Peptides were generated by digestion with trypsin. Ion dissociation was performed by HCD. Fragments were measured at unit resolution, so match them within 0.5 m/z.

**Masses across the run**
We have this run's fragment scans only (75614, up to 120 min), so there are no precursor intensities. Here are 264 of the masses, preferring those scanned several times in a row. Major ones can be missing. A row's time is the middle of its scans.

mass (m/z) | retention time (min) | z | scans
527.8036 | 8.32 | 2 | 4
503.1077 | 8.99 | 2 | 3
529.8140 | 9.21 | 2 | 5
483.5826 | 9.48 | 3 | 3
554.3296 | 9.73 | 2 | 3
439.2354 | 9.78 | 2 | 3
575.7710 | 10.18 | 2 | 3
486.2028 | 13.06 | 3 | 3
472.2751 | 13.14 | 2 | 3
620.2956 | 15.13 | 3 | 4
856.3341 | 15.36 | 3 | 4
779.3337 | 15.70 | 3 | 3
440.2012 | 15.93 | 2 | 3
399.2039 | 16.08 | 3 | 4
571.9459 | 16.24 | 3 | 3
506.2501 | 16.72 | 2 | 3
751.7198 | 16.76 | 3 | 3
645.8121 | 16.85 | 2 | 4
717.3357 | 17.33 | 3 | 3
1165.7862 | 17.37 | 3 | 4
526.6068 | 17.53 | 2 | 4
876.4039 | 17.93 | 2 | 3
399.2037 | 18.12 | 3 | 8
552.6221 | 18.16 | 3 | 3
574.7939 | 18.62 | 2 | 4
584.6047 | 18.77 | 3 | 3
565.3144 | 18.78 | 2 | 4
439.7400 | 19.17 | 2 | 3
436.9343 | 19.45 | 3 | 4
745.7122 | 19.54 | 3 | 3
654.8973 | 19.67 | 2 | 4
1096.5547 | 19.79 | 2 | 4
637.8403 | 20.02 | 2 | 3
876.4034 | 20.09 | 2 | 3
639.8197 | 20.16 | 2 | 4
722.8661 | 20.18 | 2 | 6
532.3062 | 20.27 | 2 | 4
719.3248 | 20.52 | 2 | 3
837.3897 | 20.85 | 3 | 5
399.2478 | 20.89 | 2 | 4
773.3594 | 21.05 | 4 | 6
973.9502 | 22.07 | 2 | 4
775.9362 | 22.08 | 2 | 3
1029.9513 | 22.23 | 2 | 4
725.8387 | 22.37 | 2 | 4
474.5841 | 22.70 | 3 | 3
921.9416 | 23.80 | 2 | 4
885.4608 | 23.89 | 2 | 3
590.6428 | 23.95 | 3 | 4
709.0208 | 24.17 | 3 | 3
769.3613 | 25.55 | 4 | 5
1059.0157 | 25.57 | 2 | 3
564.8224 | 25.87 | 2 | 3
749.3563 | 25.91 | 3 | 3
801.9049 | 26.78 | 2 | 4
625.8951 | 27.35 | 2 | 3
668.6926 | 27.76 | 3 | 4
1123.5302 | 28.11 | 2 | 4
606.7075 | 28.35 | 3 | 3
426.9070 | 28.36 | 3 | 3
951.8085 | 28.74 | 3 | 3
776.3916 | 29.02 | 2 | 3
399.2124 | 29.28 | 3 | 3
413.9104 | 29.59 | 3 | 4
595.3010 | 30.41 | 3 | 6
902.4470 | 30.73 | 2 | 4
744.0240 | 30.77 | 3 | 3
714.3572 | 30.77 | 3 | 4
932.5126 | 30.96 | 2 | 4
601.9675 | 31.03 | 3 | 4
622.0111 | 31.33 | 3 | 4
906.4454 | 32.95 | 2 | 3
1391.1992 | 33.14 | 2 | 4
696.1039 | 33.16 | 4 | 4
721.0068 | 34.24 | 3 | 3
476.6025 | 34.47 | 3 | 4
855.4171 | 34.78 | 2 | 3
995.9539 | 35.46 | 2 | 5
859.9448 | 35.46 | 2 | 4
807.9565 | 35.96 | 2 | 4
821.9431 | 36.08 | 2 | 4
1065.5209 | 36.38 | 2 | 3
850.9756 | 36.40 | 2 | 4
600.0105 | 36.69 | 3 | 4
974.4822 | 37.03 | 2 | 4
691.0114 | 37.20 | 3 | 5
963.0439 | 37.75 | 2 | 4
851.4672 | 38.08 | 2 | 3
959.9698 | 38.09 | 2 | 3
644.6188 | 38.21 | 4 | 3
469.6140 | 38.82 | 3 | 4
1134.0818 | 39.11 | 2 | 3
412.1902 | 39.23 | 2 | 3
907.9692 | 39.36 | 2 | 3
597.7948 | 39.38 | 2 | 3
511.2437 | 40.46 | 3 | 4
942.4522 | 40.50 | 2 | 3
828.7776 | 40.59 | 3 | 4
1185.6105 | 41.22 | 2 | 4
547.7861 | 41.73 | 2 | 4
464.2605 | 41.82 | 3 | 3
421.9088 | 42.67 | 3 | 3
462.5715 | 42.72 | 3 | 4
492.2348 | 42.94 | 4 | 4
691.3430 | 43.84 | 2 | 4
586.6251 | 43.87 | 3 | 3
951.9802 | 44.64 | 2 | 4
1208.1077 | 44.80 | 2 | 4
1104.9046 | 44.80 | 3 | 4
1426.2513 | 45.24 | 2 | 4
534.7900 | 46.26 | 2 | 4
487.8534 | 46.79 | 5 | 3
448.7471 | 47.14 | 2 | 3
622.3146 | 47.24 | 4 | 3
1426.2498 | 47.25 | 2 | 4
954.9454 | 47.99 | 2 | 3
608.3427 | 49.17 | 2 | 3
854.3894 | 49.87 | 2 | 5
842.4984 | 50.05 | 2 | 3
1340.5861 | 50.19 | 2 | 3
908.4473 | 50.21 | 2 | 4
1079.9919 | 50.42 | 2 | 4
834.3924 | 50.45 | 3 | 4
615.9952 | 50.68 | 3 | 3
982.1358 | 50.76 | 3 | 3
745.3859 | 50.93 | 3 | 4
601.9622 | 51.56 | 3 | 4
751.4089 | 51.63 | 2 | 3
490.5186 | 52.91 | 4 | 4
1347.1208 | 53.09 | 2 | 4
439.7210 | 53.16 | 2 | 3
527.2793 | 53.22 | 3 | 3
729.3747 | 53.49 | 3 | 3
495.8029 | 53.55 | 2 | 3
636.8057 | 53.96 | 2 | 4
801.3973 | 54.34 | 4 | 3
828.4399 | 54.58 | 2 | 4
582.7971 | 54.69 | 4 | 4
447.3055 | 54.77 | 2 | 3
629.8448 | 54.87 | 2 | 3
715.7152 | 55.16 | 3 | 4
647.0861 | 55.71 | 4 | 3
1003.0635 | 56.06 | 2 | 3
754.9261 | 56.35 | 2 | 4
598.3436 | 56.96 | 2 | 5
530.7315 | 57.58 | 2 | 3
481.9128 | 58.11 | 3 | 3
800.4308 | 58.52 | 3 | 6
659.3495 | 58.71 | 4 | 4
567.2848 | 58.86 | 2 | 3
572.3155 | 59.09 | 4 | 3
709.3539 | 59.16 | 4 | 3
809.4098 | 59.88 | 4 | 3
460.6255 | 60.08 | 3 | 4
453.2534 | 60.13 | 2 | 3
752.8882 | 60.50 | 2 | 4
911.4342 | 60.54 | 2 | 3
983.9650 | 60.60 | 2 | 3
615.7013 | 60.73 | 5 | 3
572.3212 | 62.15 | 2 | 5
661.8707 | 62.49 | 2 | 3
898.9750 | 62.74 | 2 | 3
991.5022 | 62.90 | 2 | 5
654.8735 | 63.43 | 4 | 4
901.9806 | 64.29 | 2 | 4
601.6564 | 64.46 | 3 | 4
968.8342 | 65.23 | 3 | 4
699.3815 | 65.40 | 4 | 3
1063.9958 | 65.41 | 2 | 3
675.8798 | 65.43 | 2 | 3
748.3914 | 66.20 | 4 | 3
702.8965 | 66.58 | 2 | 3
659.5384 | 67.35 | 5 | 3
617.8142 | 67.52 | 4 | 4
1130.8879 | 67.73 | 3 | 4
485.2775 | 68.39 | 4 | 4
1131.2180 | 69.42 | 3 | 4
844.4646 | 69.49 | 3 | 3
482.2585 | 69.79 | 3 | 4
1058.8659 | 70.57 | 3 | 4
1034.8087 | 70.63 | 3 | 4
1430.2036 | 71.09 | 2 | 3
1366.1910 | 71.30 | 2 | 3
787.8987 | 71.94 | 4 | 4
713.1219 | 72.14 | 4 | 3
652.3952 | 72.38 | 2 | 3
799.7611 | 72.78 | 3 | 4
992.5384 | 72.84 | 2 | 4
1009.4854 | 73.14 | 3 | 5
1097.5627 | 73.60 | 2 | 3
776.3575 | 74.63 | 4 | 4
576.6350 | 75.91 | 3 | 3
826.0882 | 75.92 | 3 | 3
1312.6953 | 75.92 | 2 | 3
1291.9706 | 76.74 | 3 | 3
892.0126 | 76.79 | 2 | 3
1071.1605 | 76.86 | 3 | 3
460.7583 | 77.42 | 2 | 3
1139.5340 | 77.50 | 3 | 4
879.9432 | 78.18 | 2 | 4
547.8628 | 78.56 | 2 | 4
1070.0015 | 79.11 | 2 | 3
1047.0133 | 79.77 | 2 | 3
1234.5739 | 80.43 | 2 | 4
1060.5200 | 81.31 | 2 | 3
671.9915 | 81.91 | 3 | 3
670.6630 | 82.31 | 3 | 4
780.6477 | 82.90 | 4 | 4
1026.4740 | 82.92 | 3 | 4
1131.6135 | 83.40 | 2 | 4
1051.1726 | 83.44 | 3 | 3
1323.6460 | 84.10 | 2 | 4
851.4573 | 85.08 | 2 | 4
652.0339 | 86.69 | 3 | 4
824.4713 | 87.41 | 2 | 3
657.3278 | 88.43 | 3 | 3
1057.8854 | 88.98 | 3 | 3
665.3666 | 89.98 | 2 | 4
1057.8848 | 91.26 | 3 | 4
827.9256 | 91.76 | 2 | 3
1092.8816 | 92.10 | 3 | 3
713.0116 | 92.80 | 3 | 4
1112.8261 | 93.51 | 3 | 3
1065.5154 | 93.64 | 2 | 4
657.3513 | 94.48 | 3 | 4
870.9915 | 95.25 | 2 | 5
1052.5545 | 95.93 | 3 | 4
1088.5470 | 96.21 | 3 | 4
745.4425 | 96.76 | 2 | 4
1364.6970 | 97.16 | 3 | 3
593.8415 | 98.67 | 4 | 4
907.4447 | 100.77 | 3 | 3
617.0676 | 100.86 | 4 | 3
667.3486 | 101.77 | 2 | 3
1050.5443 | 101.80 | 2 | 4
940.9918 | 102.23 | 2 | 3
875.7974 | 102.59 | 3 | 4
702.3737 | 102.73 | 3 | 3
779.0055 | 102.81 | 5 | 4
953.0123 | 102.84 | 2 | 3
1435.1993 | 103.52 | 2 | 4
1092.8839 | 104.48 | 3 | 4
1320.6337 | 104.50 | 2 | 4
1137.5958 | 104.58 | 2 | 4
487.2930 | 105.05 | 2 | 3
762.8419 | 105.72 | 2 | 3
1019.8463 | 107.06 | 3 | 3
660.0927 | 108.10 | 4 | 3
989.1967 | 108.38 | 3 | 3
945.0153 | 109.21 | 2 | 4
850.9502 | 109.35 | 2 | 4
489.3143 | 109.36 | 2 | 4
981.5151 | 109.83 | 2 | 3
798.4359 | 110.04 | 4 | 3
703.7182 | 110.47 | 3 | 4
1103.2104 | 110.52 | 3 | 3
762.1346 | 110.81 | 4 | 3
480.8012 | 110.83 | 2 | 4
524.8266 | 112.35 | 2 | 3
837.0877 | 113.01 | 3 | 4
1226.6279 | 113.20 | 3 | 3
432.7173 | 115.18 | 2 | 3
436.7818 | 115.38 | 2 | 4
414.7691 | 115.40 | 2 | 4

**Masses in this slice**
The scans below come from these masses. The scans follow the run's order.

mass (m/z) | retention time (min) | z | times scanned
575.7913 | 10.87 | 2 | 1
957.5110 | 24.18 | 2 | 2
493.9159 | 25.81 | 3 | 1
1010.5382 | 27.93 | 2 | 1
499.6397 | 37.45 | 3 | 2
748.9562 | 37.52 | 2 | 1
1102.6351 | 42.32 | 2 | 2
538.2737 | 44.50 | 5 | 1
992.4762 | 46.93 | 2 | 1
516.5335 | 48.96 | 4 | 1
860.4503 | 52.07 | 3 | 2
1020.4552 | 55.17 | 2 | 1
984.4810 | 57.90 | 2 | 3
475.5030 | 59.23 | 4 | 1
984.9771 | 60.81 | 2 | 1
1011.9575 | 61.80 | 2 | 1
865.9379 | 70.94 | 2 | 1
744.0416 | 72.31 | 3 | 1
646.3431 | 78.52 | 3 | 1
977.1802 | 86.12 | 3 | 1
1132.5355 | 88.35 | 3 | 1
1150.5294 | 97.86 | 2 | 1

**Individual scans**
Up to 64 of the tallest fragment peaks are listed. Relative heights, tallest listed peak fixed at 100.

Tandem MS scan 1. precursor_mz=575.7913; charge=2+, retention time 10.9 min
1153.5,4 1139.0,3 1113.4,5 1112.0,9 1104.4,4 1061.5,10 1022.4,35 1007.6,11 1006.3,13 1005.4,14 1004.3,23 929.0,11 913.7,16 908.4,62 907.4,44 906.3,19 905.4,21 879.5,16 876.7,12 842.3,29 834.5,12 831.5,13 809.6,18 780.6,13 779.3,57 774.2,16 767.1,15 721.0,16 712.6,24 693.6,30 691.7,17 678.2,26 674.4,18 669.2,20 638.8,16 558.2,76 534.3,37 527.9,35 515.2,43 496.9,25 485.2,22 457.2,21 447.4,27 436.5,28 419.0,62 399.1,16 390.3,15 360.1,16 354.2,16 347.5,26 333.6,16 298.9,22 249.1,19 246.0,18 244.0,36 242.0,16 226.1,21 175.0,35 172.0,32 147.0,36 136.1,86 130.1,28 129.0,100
Peptide: KDQDAFEAVK - 0.99
Assignments: 129.0 y1-H2O | 147.0 y1 | 244.0 b2 | 246.0 y2 | 390.3 y7++ | 558.2 b5 | 779.3 y7 | 905.4 b8 | 907.4 y8 | 1022.4 y9

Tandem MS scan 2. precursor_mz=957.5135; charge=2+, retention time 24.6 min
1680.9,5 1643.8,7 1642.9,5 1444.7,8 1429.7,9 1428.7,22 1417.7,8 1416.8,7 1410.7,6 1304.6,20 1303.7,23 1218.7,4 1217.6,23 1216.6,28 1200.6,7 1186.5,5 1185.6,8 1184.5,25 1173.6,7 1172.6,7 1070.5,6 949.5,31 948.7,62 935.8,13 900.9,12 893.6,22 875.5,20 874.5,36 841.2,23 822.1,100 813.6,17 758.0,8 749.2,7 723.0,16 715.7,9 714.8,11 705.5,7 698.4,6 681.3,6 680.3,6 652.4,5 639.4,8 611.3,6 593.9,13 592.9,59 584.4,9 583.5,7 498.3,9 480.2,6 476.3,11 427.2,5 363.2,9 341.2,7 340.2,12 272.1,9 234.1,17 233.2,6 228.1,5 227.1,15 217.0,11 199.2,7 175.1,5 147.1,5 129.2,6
Peptide: LGTPELSPTERKELESK - 0.99
Assignments: 129.2 y1-H2O | 147.1 y1 | 217.0 y2-NH3 | 234.1 y2 | 272.1 b3 | 363.2 y3 | 476.3 y4 | 480.2 b5-H2O | 498.3 b5 | 583.5 a6 | 611.3 b6 | 652.4 y11++ | 680.3 b7-H2O | 681.3 b7-NH3 | 698.4 b7 | 822.1 y14++ | 841.2 b15++ | 900.9 y16++ | 948.7 precursor-H2O++ | 1216.6 y10 | 1217.6 y10 13C | 1303.7 y11 | 1304.6 y11 13C | 1410.7 a13 | 1416.8 y12 | 1642.9 y14 | 1680.9 b15

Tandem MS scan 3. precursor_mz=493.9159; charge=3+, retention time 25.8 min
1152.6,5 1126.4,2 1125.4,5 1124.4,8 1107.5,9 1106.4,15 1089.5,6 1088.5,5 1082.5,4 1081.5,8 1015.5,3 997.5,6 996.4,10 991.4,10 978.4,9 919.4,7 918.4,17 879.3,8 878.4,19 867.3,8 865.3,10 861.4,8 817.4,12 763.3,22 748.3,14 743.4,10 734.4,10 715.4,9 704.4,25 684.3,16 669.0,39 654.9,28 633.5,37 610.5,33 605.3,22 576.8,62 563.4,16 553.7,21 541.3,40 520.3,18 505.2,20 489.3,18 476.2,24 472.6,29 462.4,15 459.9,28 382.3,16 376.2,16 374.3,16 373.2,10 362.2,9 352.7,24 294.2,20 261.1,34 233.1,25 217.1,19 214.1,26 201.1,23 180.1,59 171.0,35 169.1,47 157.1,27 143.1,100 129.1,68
Peptide: IM(ox)IDLDGTENKSK - 0.99
Assignments: 129.1 y1-H2O | 217.1 y2-NH3 | 233.1 a2 | 261.1 b2 | 362.2 y3 | 374.3 b3 | 382.3 y7++ | 476.2 y4 | 489.3 b4 | 553.7 y10++ | 605.3 y5 | 610.5 y11++ | 684.3 y12++ | 763.3 y7 | 861.4 y8-NH3 | 878.4 y8 | 879.3 y8 13C | 991.4 y9 | 1088.5 y10-H2O | 1089.5 y10-NH3 | 1106.4 y10 | 1107.5 y10 13C

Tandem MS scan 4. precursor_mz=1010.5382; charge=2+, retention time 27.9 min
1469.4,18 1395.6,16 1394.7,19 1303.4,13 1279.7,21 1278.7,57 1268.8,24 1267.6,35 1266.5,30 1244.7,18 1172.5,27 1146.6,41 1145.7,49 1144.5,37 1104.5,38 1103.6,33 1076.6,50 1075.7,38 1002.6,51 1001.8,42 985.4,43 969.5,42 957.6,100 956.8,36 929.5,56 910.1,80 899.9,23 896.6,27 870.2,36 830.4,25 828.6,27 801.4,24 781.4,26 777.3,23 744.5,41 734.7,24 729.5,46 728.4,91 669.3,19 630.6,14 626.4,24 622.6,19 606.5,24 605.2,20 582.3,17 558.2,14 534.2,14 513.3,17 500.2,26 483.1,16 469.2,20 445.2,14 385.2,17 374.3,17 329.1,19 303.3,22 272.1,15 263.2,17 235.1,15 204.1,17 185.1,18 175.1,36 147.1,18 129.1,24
Peptide: AIAEQLKYTGN(deam)KDAAAAVGK - 0.90
Assignments: 129.1 y1-H2O | 147.1 y1 | 185.1 b2 | 204.1 y2 | 303.3 y3 | 374.3 y4 | 385.2 b4 | 445.2 y5 | 513.3 b5 | 626.4 b6 | 830.4 y9 | 1001.8 precursor-H2O++ | 1002.6 y11 | 1075.7 b10 | 1103.6 y12 | 1172.5 b11-H2O | 1266.5 y13 | 1394.7 y14 | 1395.6 y14 13C

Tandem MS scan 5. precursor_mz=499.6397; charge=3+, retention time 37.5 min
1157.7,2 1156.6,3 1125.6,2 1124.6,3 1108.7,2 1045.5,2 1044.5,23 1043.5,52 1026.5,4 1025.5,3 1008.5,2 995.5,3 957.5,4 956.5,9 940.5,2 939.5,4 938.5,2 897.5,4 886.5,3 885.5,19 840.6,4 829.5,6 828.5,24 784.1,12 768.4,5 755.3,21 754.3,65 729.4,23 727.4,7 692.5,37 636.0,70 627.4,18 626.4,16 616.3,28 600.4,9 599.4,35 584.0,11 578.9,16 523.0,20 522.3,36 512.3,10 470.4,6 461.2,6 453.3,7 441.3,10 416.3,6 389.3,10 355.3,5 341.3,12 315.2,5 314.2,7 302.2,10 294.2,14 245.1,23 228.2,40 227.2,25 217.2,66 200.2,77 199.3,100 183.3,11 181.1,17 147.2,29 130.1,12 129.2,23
Peptide: LLNISQTKPILEK - 0.99
Assignments: 147.2 y1 | 199.3 a2 | 227.2 b2 | 341.3 b3 | 355.3 y6-H2O++ | 389.3 y3 | 522.3 y9++ | 578.9 y10++ | 599.4 y5 | 600.4 y5 13C | 636.0 y11++ | 692.5 y12++ | 727.4 y6 | 828.5 y7 | 829.5 y7 13C | 956.5 y8 | 957.5 y8 13C | 995.5 b9 | 1025.5 y9-H2O | 1043.5 y9 | 1044.5 y9 13C | 1108.7 b10 | 1156.6 y10 | 1157.7 y10 13C

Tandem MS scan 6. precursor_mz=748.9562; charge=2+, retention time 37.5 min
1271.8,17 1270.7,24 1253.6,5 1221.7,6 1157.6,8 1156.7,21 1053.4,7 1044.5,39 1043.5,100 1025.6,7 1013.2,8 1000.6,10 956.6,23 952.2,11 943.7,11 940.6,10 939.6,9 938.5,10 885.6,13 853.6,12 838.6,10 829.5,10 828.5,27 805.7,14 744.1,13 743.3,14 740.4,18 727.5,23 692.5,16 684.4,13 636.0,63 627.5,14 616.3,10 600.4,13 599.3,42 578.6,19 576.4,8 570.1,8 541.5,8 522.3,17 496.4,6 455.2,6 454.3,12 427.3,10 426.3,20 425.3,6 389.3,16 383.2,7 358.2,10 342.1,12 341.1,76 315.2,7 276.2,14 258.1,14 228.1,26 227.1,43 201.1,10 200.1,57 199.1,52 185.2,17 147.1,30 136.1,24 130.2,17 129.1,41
The same neutral mass as scan 5, at another charge and at about the same time. Shared peaks include that scan's y6, y7, y8, y9, y9++, y10, y11++ and y12++.
Peptide: LLNISQTKPILEK - 0.99
Assignments: 129.1 y1-H2O | 147.1 y1 | 199.1 a2 | 227.1 b2 | 258.1 y2-H2O | 276.2 y2 | 341.1 b3 | 389.3 y3 | 426.3 a4 | 454.3 b4 | 522.3 y9++ | 599.3 y5 | 600.4 y5 13C | 636.0 y11++ | 692.5 y12++ | 727.5 y6 | 828.5 y7 | 829.5 y7 13C | 956.6 y8 | 1025.6 y9-H2O | 1043.5 y9 | 1044.5 y9 13C | 1156.7 y10 | 1157.6 y10 13C | 1221.7 b11 | 1253.6 y11-NH3 | 1270.7 y11 | 1271.8 y11 13C

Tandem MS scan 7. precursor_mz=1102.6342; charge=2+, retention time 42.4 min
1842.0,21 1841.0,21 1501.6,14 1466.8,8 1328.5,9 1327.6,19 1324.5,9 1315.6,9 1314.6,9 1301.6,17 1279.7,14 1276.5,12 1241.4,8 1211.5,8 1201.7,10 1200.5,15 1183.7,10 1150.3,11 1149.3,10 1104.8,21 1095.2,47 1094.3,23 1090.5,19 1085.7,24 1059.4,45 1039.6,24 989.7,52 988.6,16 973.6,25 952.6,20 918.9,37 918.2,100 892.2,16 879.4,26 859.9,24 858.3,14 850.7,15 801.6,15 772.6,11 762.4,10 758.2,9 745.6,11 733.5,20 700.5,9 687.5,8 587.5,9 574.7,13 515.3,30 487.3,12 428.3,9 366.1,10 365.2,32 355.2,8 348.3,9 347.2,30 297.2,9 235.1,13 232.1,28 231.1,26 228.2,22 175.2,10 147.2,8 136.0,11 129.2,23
Peptide: VKHPSEIVNVGDEITVKVLK - 0.90
Assignments: 129.2 y1-H2O | 147.2 y1 | 228.2 b2 | 347.2 b3-H2O | 365.2 b3 | 366.1 b3 13C | 487.3 y4 | 687.5 y6 | 1085.7 b10-H2O | 1183.7 y11-NH3 | 1200.5 y11 | 1201.7 y11 13C | 1314.6 y12

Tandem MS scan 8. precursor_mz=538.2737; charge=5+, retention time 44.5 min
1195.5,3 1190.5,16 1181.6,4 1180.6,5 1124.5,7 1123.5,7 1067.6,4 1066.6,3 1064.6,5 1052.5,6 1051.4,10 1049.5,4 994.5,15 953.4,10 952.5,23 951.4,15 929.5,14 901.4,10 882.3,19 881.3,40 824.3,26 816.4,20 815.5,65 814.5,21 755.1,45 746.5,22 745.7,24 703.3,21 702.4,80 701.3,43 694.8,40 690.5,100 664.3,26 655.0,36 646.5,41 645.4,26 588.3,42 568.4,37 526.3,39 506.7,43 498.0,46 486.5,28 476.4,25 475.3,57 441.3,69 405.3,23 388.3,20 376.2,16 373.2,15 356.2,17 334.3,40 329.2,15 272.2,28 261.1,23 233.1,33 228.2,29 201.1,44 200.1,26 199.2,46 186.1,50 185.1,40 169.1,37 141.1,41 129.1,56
Peptide: ANPGIHFDVDLEAQEVKAGEKTYR - 0.99
Assignments: 186.1 b2 | 526.3 y9++ | 655.0 b12++ | 690.5 y12++ or b13++ | 755.1 y13++ | 824.3 y7 | 951.4 b9 | 952.5 y8 | 953.4 y8 13C | 1051.4 y9 | 1052.5 y9 13C | 1066.6 b10 | 1180.6 y10 | 1181.6 y10 13C

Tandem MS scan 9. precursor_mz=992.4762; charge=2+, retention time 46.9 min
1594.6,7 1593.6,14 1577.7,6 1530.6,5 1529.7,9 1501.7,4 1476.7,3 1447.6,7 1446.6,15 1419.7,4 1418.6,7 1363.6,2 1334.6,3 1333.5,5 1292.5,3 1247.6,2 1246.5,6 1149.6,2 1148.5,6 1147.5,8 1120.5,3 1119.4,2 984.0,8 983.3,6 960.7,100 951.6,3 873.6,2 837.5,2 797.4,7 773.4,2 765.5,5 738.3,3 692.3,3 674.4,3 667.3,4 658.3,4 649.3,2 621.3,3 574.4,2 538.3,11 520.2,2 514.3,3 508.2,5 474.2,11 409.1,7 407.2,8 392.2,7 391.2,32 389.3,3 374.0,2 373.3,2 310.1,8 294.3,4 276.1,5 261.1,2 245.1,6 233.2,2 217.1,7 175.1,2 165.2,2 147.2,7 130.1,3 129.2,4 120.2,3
Peptide: FQDEEVQRDVSIMPYK - 0.85
Assignments: 147.2 y1 | 276.1 b2 | 310.1 y2 | 374.0 b3-NH3 | 391.2 b3 | 392.2 b3 13C | 407.2 y3 | 538.3 y4 | 621.3 a5 | 649.3 b5 | 738.3 y6 | 797.4 y13++ | 837.5 y7 | 1119.4 a9 | 1147.5 b9 | 1148.5 b9 13C | 1246.5 b10 | 1247.6 b10 13C | 1333.5 b11 | 1334.6 b11 13C | 1418.6 a12 | 1446.6 b12 | 1577.7 b13 | 1593.6 y13 | 1594.6 y13 13C

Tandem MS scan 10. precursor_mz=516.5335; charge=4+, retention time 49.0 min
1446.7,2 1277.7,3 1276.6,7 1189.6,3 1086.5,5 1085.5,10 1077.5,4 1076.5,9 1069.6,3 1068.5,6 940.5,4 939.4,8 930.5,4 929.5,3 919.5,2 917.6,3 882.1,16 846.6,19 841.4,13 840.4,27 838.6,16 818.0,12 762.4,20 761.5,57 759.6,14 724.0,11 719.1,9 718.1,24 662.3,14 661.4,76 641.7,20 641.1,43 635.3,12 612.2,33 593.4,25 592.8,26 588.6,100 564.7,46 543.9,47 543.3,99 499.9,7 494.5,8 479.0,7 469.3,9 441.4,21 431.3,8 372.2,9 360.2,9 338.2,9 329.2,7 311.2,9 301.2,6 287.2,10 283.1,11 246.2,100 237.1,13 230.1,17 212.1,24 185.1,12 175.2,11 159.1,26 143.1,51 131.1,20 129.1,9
Peptide: AASAAGLSIHVPFAPGRVDAR - 0.99
Assignments: 143.1 b2 | 175.2 y1 | 212.1 b3-H2O | 230.1 b3 | 246.2 y2 | 283.1 b4-H2O | 301.2 b4 | 372.2 b5 | 431.3 b10-H2O++ | 441.4 y12+++ | 479.0 y13+++ | 543.3 y10++ | 564.7 y16+++ | 588.6 y17+++ | 592.8 y11++ | 612.2 b13++ or y18+++ | 641.1 y19+++ | 661.4 y12++ | 718.1 y13++ | 761.5 y14++ | 818.0 y15++ | 846.6 y16++ | 882.1 y17++ | 917.6 y18++ | 1068.5 y10-NH3 | 1069.6 y10-NH3 13C | 1085.5 y10 | 1086.5 y10 13C

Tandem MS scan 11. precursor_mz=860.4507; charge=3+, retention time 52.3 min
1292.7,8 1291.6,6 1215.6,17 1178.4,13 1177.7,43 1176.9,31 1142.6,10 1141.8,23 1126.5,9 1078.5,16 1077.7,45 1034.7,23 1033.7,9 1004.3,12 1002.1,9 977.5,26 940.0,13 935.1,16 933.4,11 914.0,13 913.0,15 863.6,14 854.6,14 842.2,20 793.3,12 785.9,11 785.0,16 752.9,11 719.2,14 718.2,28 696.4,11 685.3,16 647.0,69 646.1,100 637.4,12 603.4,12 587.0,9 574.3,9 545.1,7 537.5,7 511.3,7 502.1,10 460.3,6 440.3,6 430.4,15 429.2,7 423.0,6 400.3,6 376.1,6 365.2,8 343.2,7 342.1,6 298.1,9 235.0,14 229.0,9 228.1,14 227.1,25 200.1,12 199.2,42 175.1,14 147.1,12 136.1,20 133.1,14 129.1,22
Peptide: ILAQSIEVYQRKEEVVGAEMMR - 0.99
Assignments: 136.1 imm Y | 175.1 y1 | 199.2 a2 | 227.1 b2 | 298.1 b3 | 511.3 y9++ | 637.4 y5 | 718.2 y12++ | 793.3 y7 | 863.6 y14++ | 913.0 y15++ | 977.5 y16++ | 1077.7 y18++ | 1141.8 y19++ | 1176.9 y20++

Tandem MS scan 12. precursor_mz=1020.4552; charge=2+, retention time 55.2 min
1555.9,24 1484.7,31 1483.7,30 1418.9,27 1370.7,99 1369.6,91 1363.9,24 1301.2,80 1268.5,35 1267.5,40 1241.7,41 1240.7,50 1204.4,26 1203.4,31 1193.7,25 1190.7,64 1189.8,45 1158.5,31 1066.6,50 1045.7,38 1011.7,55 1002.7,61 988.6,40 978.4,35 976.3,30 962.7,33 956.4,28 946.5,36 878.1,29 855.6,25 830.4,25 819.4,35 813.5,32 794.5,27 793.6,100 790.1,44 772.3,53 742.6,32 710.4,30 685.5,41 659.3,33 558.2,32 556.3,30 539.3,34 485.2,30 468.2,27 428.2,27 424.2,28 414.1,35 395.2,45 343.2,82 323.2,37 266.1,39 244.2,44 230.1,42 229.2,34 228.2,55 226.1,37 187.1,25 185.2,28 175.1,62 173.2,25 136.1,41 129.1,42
Peptide: AGHEYTLWM(ox)DGEEVMVR with an M+1 precursor - 0.90 or AGHEYTLW(ox)MDGEEVMVR with an M+1 precursor - 0.05
Assignments, taking the likeliest candidate: 129.1 b2 | 136.1 imm Y | 175.1 y1 | 266.1 b3 | 395.2 b4 | 468.2 y8++ | 558.2 b5 | 659.3 b6 | 772.3 b7 | 819.4 y7 | 956.4 y15++ | 1267.5 y10 | 1268.5 y10 13C

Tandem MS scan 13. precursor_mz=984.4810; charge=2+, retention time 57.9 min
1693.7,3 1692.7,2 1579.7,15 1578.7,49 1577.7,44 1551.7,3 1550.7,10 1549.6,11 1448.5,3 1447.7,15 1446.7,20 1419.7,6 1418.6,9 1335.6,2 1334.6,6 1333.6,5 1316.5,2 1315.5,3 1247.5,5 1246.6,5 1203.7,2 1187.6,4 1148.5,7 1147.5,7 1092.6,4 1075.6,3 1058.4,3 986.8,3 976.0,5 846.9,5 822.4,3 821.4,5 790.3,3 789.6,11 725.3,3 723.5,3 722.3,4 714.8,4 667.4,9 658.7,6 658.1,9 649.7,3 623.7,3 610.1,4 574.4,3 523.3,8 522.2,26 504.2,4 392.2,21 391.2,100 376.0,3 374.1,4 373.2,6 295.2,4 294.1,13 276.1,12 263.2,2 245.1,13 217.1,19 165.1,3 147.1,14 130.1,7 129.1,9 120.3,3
Peptide: FQDEEVQRDVSIMPFK - 0.99
Assignments: 129.1 y1-H2O | 147.1 y1 | 276.1 b2 | 294.1 y2 | 391.2 y3 | 392.2 y3 13C | 504.2 y4-H2O | 522.2 y4 | 523.3 y4 13C | 623.7 b10++ | 667.4 b11++ | 722.3 y6 | 789.6 y13++ or b13++ | 821.4 y7 | 822.4 y7 13C | 846.9 y14++ | 1075.6 y9-NH3 | 1092.6 y9 | 1147.5 b9 | 1203.7 y10-NH3 | 1246.6 b10 | 1247.5 b10 13C | 1315.5 b11-H2O | 1333.6 b11 | 1334.6 b11 13C | 1418.6 a12 | 1446.7 b12 | 1447.7 b12 13C | 1549.6 a13 | 1577.7 y13 or b13 | 1692.7 y14 | 1693.7 y14 13C

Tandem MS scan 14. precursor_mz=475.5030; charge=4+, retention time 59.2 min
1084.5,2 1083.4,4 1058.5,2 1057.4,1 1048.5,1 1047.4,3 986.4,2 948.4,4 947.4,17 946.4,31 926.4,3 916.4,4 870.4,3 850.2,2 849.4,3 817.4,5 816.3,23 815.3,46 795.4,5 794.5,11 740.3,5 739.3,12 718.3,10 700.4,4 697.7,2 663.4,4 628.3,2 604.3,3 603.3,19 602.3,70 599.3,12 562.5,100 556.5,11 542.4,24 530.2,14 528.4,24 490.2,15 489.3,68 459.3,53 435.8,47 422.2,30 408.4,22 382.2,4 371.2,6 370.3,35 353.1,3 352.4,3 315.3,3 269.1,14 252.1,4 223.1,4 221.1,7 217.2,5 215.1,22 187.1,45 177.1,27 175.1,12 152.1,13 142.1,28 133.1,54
Peptide: LTPFDRAIDMHISNLR - 0.99
Assignments: 175.1 y1 | 187.1 a2 | 215.1 b2 | 370.3 y6++ | 435.8 y7++ | 459.3 b4 | 489.3 y4 | 490.2 y4 13C | 530.2 y13+++ | 562.5 y14+++ | 602.3 y5 | 603.3 y5 13C | 663.4 y11++ | 739.3 y6 | 740.3 y6 13C | 794.5 y13++ | 870.4 y7

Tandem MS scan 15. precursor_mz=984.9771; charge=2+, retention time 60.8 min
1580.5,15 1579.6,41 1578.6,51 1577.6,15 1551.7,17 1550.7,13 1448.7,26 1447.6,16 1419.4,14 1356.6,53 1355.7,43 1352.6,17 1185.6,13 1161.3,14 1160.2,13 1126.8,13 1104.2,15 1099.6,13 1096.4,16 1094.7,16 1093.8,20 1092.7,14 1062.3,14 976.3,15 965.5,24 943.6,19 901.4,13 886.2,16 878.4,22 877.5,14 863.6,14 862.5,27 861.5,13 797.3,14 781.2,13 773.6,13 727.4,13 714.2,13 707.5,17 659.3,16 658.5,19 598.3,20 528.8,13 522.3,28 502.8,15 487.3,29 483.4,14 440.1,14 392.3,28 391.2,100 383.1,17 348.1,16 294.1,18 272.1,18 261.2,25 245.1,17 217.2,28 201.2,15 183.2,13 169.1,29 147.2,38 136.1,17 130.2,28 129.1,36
Peptide: unidentified

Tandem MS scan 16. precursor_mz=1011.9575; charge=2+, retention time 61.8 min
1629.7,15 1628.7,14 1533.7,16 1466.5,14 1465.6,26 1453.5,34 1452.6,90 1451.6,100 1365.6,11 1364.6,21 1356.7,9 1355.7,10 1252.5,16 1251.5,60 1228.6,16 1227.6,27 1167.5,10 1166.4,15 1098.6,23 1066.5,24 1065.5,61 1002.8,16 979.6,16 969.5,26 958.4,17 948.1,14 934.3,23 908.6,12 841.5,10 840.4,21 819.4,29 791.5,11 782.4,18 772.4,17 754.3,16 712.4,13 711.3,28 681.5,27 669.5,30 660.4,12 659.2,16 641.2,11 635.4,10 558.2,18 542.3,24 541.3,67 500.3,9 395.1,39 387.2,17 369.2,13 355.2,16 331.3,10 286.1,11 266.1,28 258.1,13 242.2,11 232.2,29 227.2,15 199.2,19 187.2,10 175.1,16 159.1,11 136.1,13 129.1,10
Peptide: AGHEYTLWMDGEEVMVR - 0.99
Assignments: 129.1 b2 | 136.1 imm Y | 159.1 imm W | 175.1 y1 | 266.1 b3 | 387.2 y3-H2O | 395.1 b4 | 558.2 b5 | 641.2 b6-H2O | 659.2 b6 | 754.3 b7-H2O | 772.4 b7 | 819.4 y7 | 934.3 y8 | 948.1 y15++ | 958.4 b8 | 1002.8 precursor-H2O++ | 1065.5 y9 | 1066.5 y9 13C | 1251.5 y10 | 1252.5 y10 13C | 1364.6 y11 | 1365.6 y11 13C | 1465.6 y12 | 1466.5 y12 13C | 1628.7 y13 | 1629.7 y13 13C

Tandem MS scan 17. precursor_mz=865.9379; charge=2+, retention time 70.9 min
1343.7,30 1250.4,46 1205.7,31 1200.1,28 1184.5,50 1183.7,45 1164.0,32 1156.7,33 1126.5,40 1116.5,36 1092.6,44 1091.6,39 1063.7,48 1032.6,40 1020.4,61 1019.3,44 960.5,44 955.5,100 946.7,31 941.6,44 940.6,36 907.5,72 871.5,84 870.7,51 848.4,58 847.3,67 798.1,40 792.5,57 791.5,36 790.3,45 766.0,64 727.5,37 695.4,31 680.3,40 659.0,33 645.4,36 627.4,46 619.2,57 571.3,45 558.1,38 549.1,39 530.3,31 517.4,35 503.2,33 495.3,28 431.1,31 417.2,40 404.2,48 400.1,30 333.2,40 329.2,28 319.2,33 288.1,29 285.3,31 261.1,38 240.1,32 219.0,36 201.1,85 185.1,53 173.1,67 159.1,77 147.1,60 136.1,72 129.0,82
Peptide: AEMSEYLFDKLGLSK - 0.99
Assignments: 136.1 imm Y | 147.1 y1 | 173.1 a2 | 201.1 b2 | 329.2 y3-H2O | 404.2 y4 | 517.4 y5 | 645.4 y6 | 766.0 y13++ | 907.5 y8 | 1183.7 y10

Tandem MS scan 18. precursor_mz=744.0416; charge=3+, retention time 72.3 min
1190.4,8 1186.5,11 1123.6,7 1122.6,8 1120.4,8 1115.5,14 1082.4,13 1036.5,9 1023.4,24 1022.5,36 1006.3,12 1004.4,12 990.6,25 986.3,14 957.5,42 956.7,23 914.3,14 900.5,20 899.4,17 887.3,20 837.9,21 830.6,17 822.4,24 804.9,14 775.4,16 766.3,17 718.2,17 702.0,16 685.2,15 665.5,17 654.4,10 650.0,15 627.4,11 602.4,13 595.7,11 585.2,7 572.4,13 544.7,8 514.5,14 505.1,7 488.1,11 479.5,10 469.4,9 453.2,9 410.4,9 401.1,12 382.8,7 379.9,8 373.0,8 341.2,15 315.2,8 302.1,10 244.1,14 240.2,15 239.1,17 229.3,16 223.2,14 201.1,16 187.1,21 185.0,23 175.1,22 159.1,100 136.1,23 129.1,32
Peptide: SVGDEVITDKAEVLM(ox)FYAAR - 0.99
Assignments: 136.1 imm Y | 159.1 a2 | 175.1 y1 | 187.1 b2 | 244.1 b3 | 341.2 b4-H2O | 488.1 b5 | 505.1 y13-H2O+++ | 627.4 y5 | 766.3 y13++ | 822.4 y14++ | 887.3 y7 | 957.5 b17++ | 986.3 y8 | 1022.5 y18++ | 1115.5 y9 or b11 | 1186.5 y10

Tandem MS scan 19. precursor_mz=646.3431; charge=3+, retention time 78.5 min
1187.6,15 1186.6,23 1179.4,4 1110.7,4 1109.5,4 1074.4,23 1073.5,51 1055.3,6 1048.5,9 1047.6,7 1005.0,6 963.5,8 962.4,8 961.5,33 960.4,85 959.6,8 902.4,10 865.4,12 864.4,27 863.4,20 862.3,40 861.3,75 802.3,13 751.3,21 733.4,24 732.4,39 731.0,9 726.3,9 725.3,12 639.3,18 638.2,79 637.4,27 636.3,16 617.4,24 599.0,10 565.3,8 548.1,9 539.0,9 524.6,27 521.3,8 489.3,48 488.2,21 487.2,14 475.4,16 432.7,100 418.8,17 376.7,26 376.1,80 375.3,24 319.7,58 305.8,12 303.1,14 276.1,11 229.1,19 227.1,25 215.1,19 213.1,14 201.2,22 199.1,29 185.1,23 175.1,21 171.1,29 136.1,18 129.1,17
Peptide: (carb)-MQTPHILIVEDELVTR - 0.80
Assignments: 175.1 y1 | 276.1 y2 | 303.1 b2 | 319.7 b5++ | 375.3 y3 | 376.1 a3 or b6++ | 432.7 b7++ | 488.2 y4 | 489.3 b8++ | 539.0 b9++ | 617.4 y5 | 638.2 b5 | 639.3 b5 13C | 725.3 b12++ | 732.4 y6 | 733.4 y6 13C | 751.3 b6 | 861.3 y7 | 862.3 y7 13C | 864.4 b7 | 865.4 b7 13C | 960.4 y8 | 961.5 y8 13C | 1073.5 y9 | 1074.4 y9 13C | 1186.6 y10

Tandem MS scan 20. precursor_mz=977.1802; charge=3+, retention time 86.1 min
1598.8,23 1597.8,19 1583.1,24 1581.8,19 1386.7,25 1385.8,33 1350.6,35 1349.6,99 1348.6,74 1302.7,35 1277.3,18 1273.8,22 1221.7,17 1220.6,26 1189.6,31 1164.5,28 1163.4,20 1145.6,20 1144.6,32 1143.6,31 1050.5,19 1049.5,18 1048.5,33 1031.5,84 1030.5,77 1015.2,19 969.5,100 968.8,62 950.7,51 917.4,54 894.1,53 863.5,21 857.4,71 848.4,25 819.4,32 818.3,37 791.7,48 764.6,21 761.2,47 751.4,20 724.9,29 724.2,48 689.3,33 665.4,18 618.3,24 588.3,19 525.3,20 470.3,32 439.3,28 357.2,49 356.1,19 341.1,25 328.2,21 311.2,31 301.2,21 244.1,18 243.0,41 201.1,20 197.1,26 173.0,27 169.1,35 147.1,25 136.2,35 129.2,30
Peptide: RLVTYQTDAN(deam)GQPVNQILVEAATDIAK - 0.80 or RLVTYQ(deam)TDANGQPVNQILVEAATDIAK - 0.10
Assignments, taking the likeliest candidate: 129.2 a1 or y1-H2O | 136.2 imm Y | 147.1 y1 | 201.1 y2-NH3 | 341.1 a3 | 470.3 b4 | 618.3 y6 | 689.3 y7 | 761.2 b6 | 791.7 y15++ | 818.3 y8 | 894.1 b16++ | 917.4 y9 | 950.7 b17++ | 1030.5 y10 | 1048.5 b9 | 1049.5 b9 13C | 1143.6 y11 | 1163.4 b10 | 1220.6 b11 | 1221.7 b11 13C | 1348.6 b12 | 1385.8 y13 | 1386.7 y13 13C | 1581.8 y15

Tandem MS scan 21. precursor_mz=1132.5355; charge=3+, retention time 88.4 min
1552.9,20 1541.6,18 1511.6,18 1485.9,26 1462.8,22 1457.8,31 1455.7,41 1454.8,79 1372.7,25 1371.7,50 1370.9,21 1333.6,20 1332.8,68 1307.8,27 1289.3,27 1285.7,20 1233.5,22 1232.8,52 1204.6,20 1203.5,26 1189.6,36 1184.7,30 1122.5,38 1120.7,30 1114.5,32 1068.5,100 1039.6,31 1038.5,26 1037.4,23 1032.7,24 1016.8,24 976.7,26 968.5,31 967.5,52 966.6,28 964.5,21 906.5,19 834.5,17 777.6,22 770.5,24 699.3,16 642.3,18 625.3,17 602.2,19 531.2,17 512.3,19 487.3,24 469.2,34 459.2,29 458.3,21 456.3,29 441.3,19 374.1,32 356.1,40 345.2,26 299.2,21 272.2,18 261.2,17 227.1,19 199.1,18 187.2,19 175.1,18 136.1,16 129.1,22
Peptide: GSQTIDESLSELAEQMTIEESSSKDN(deam)EPIVK - 0.50 or GSQTIDESLSELAEQ(deam)MTIEESSSKDNEPIVK - 0.10
Assignments, taking the likeliest candidate: 129.1 y1-H2O | 356.1 b4-H2O | 374.1 b4 | 456.3 y4 | 459.2 a5 | 469.2 b5-H2O | 487.3 b5 | 602.2 b6 | 967.5 b18++ | 1068.5 y19++ | 1189.6 y21++ | 1233.5 y22++ | 1332.8 y24++ | 1454.8 y26++ | 1462.8 y13 | 1511.6 y27++

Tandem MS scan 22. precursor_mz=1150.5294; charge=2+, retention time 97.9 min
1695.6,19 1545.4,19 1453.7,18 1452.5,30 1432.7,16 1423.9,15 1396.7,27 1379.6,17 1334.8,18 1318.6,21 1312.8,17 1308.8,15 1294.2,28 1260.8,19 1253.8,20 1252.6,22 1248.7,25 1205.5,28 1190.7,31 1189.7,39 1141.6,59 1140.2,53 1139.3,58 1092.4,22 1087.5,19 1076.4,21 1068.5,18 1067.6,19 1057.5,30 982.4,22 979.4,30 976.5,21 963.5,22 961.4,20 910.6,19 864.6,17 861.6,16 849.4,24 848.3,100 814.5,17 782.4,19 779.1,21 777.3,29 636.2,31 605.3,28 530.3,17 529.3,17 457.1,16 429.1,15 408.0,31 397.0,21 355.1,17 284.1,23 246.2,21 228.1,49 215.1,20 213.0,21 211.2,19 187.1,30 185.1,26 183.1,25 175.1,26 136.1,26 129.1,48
Peptide: WPLAHMMDLLEDPDFNEAR - 0.99
Assignments: 175.1 y1 | 228.1 y2-H2O | 246.2 y2 | 284.1 b2 | 605.3 b5 | 636.2 y5 | 848.3 y7 | 963.5 y8 | 982.4 b8 | 1057.5 y18++ | 1092.4 y9 | 1141.6 precursor-H2O++ | 1205.5 y10 | 1318.6 y11 | 1452.5 b12 | 1453.7 b12 13C | 1695.6 y14

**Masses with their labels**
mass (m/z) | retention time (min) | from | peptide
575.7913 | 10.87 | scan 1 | KDQDAFEAVK
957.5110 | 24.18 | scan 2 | LGTPELSPTERKELESK
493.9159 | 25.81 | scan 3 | IM(ox)IDLDGTENKSK
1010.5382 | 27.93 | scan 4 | AIAEQLKYTGN(deam)KDAAAAVGK
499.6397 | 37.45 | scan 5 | LLNISQTKPILEK
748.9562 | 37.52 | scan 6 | LLNISQTKPILEK
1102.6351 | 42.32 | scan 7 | VKHPSEIVNVGDEITVKVLK
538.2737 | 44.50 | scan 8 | ANPGIHFDVDLEAQEVKAGEKTYR
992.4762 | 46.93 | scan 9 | FQDEEVQRDVSIMPYK
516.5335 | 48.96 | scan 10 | AASAAGLSIHVPFAPGRVDAR
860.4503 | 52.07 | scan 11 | ILAQSIEVYQRKEEVVGAEMMR
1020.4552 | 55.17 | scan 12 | AGHEYTLWM(ox)DGEEVMVR with an M+1 precursor (site uncertain)
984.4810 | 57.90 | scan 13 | FQDEEVQRDVSIMPFK
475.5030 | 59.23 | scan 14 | LTPFDRAIDMHISNLR
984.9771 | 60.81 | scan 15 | unknown
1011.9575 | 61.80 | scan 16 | AGHEYTLWMDGEEVMVR
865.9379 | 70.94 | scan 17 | AEMSEYLFDKLGLSK
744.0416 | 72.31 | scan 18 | SVGDEVITDKAEVLM(ox)FYAAR
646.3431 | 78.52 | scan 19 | (carb)-MQTPHILIVEDELVTR (uncertain)
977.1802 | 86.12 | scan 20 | RLVTYQTDAN(deam)GQPVNQILVEAATDIAK (site uncertain)
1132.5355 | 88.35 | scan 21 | GSQTIDESLSELAEQMTIEESSSKDN(deam)EPIVK (uncertain)
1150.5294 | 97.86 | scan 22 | WPLAHMMDLLEDPDFNEAR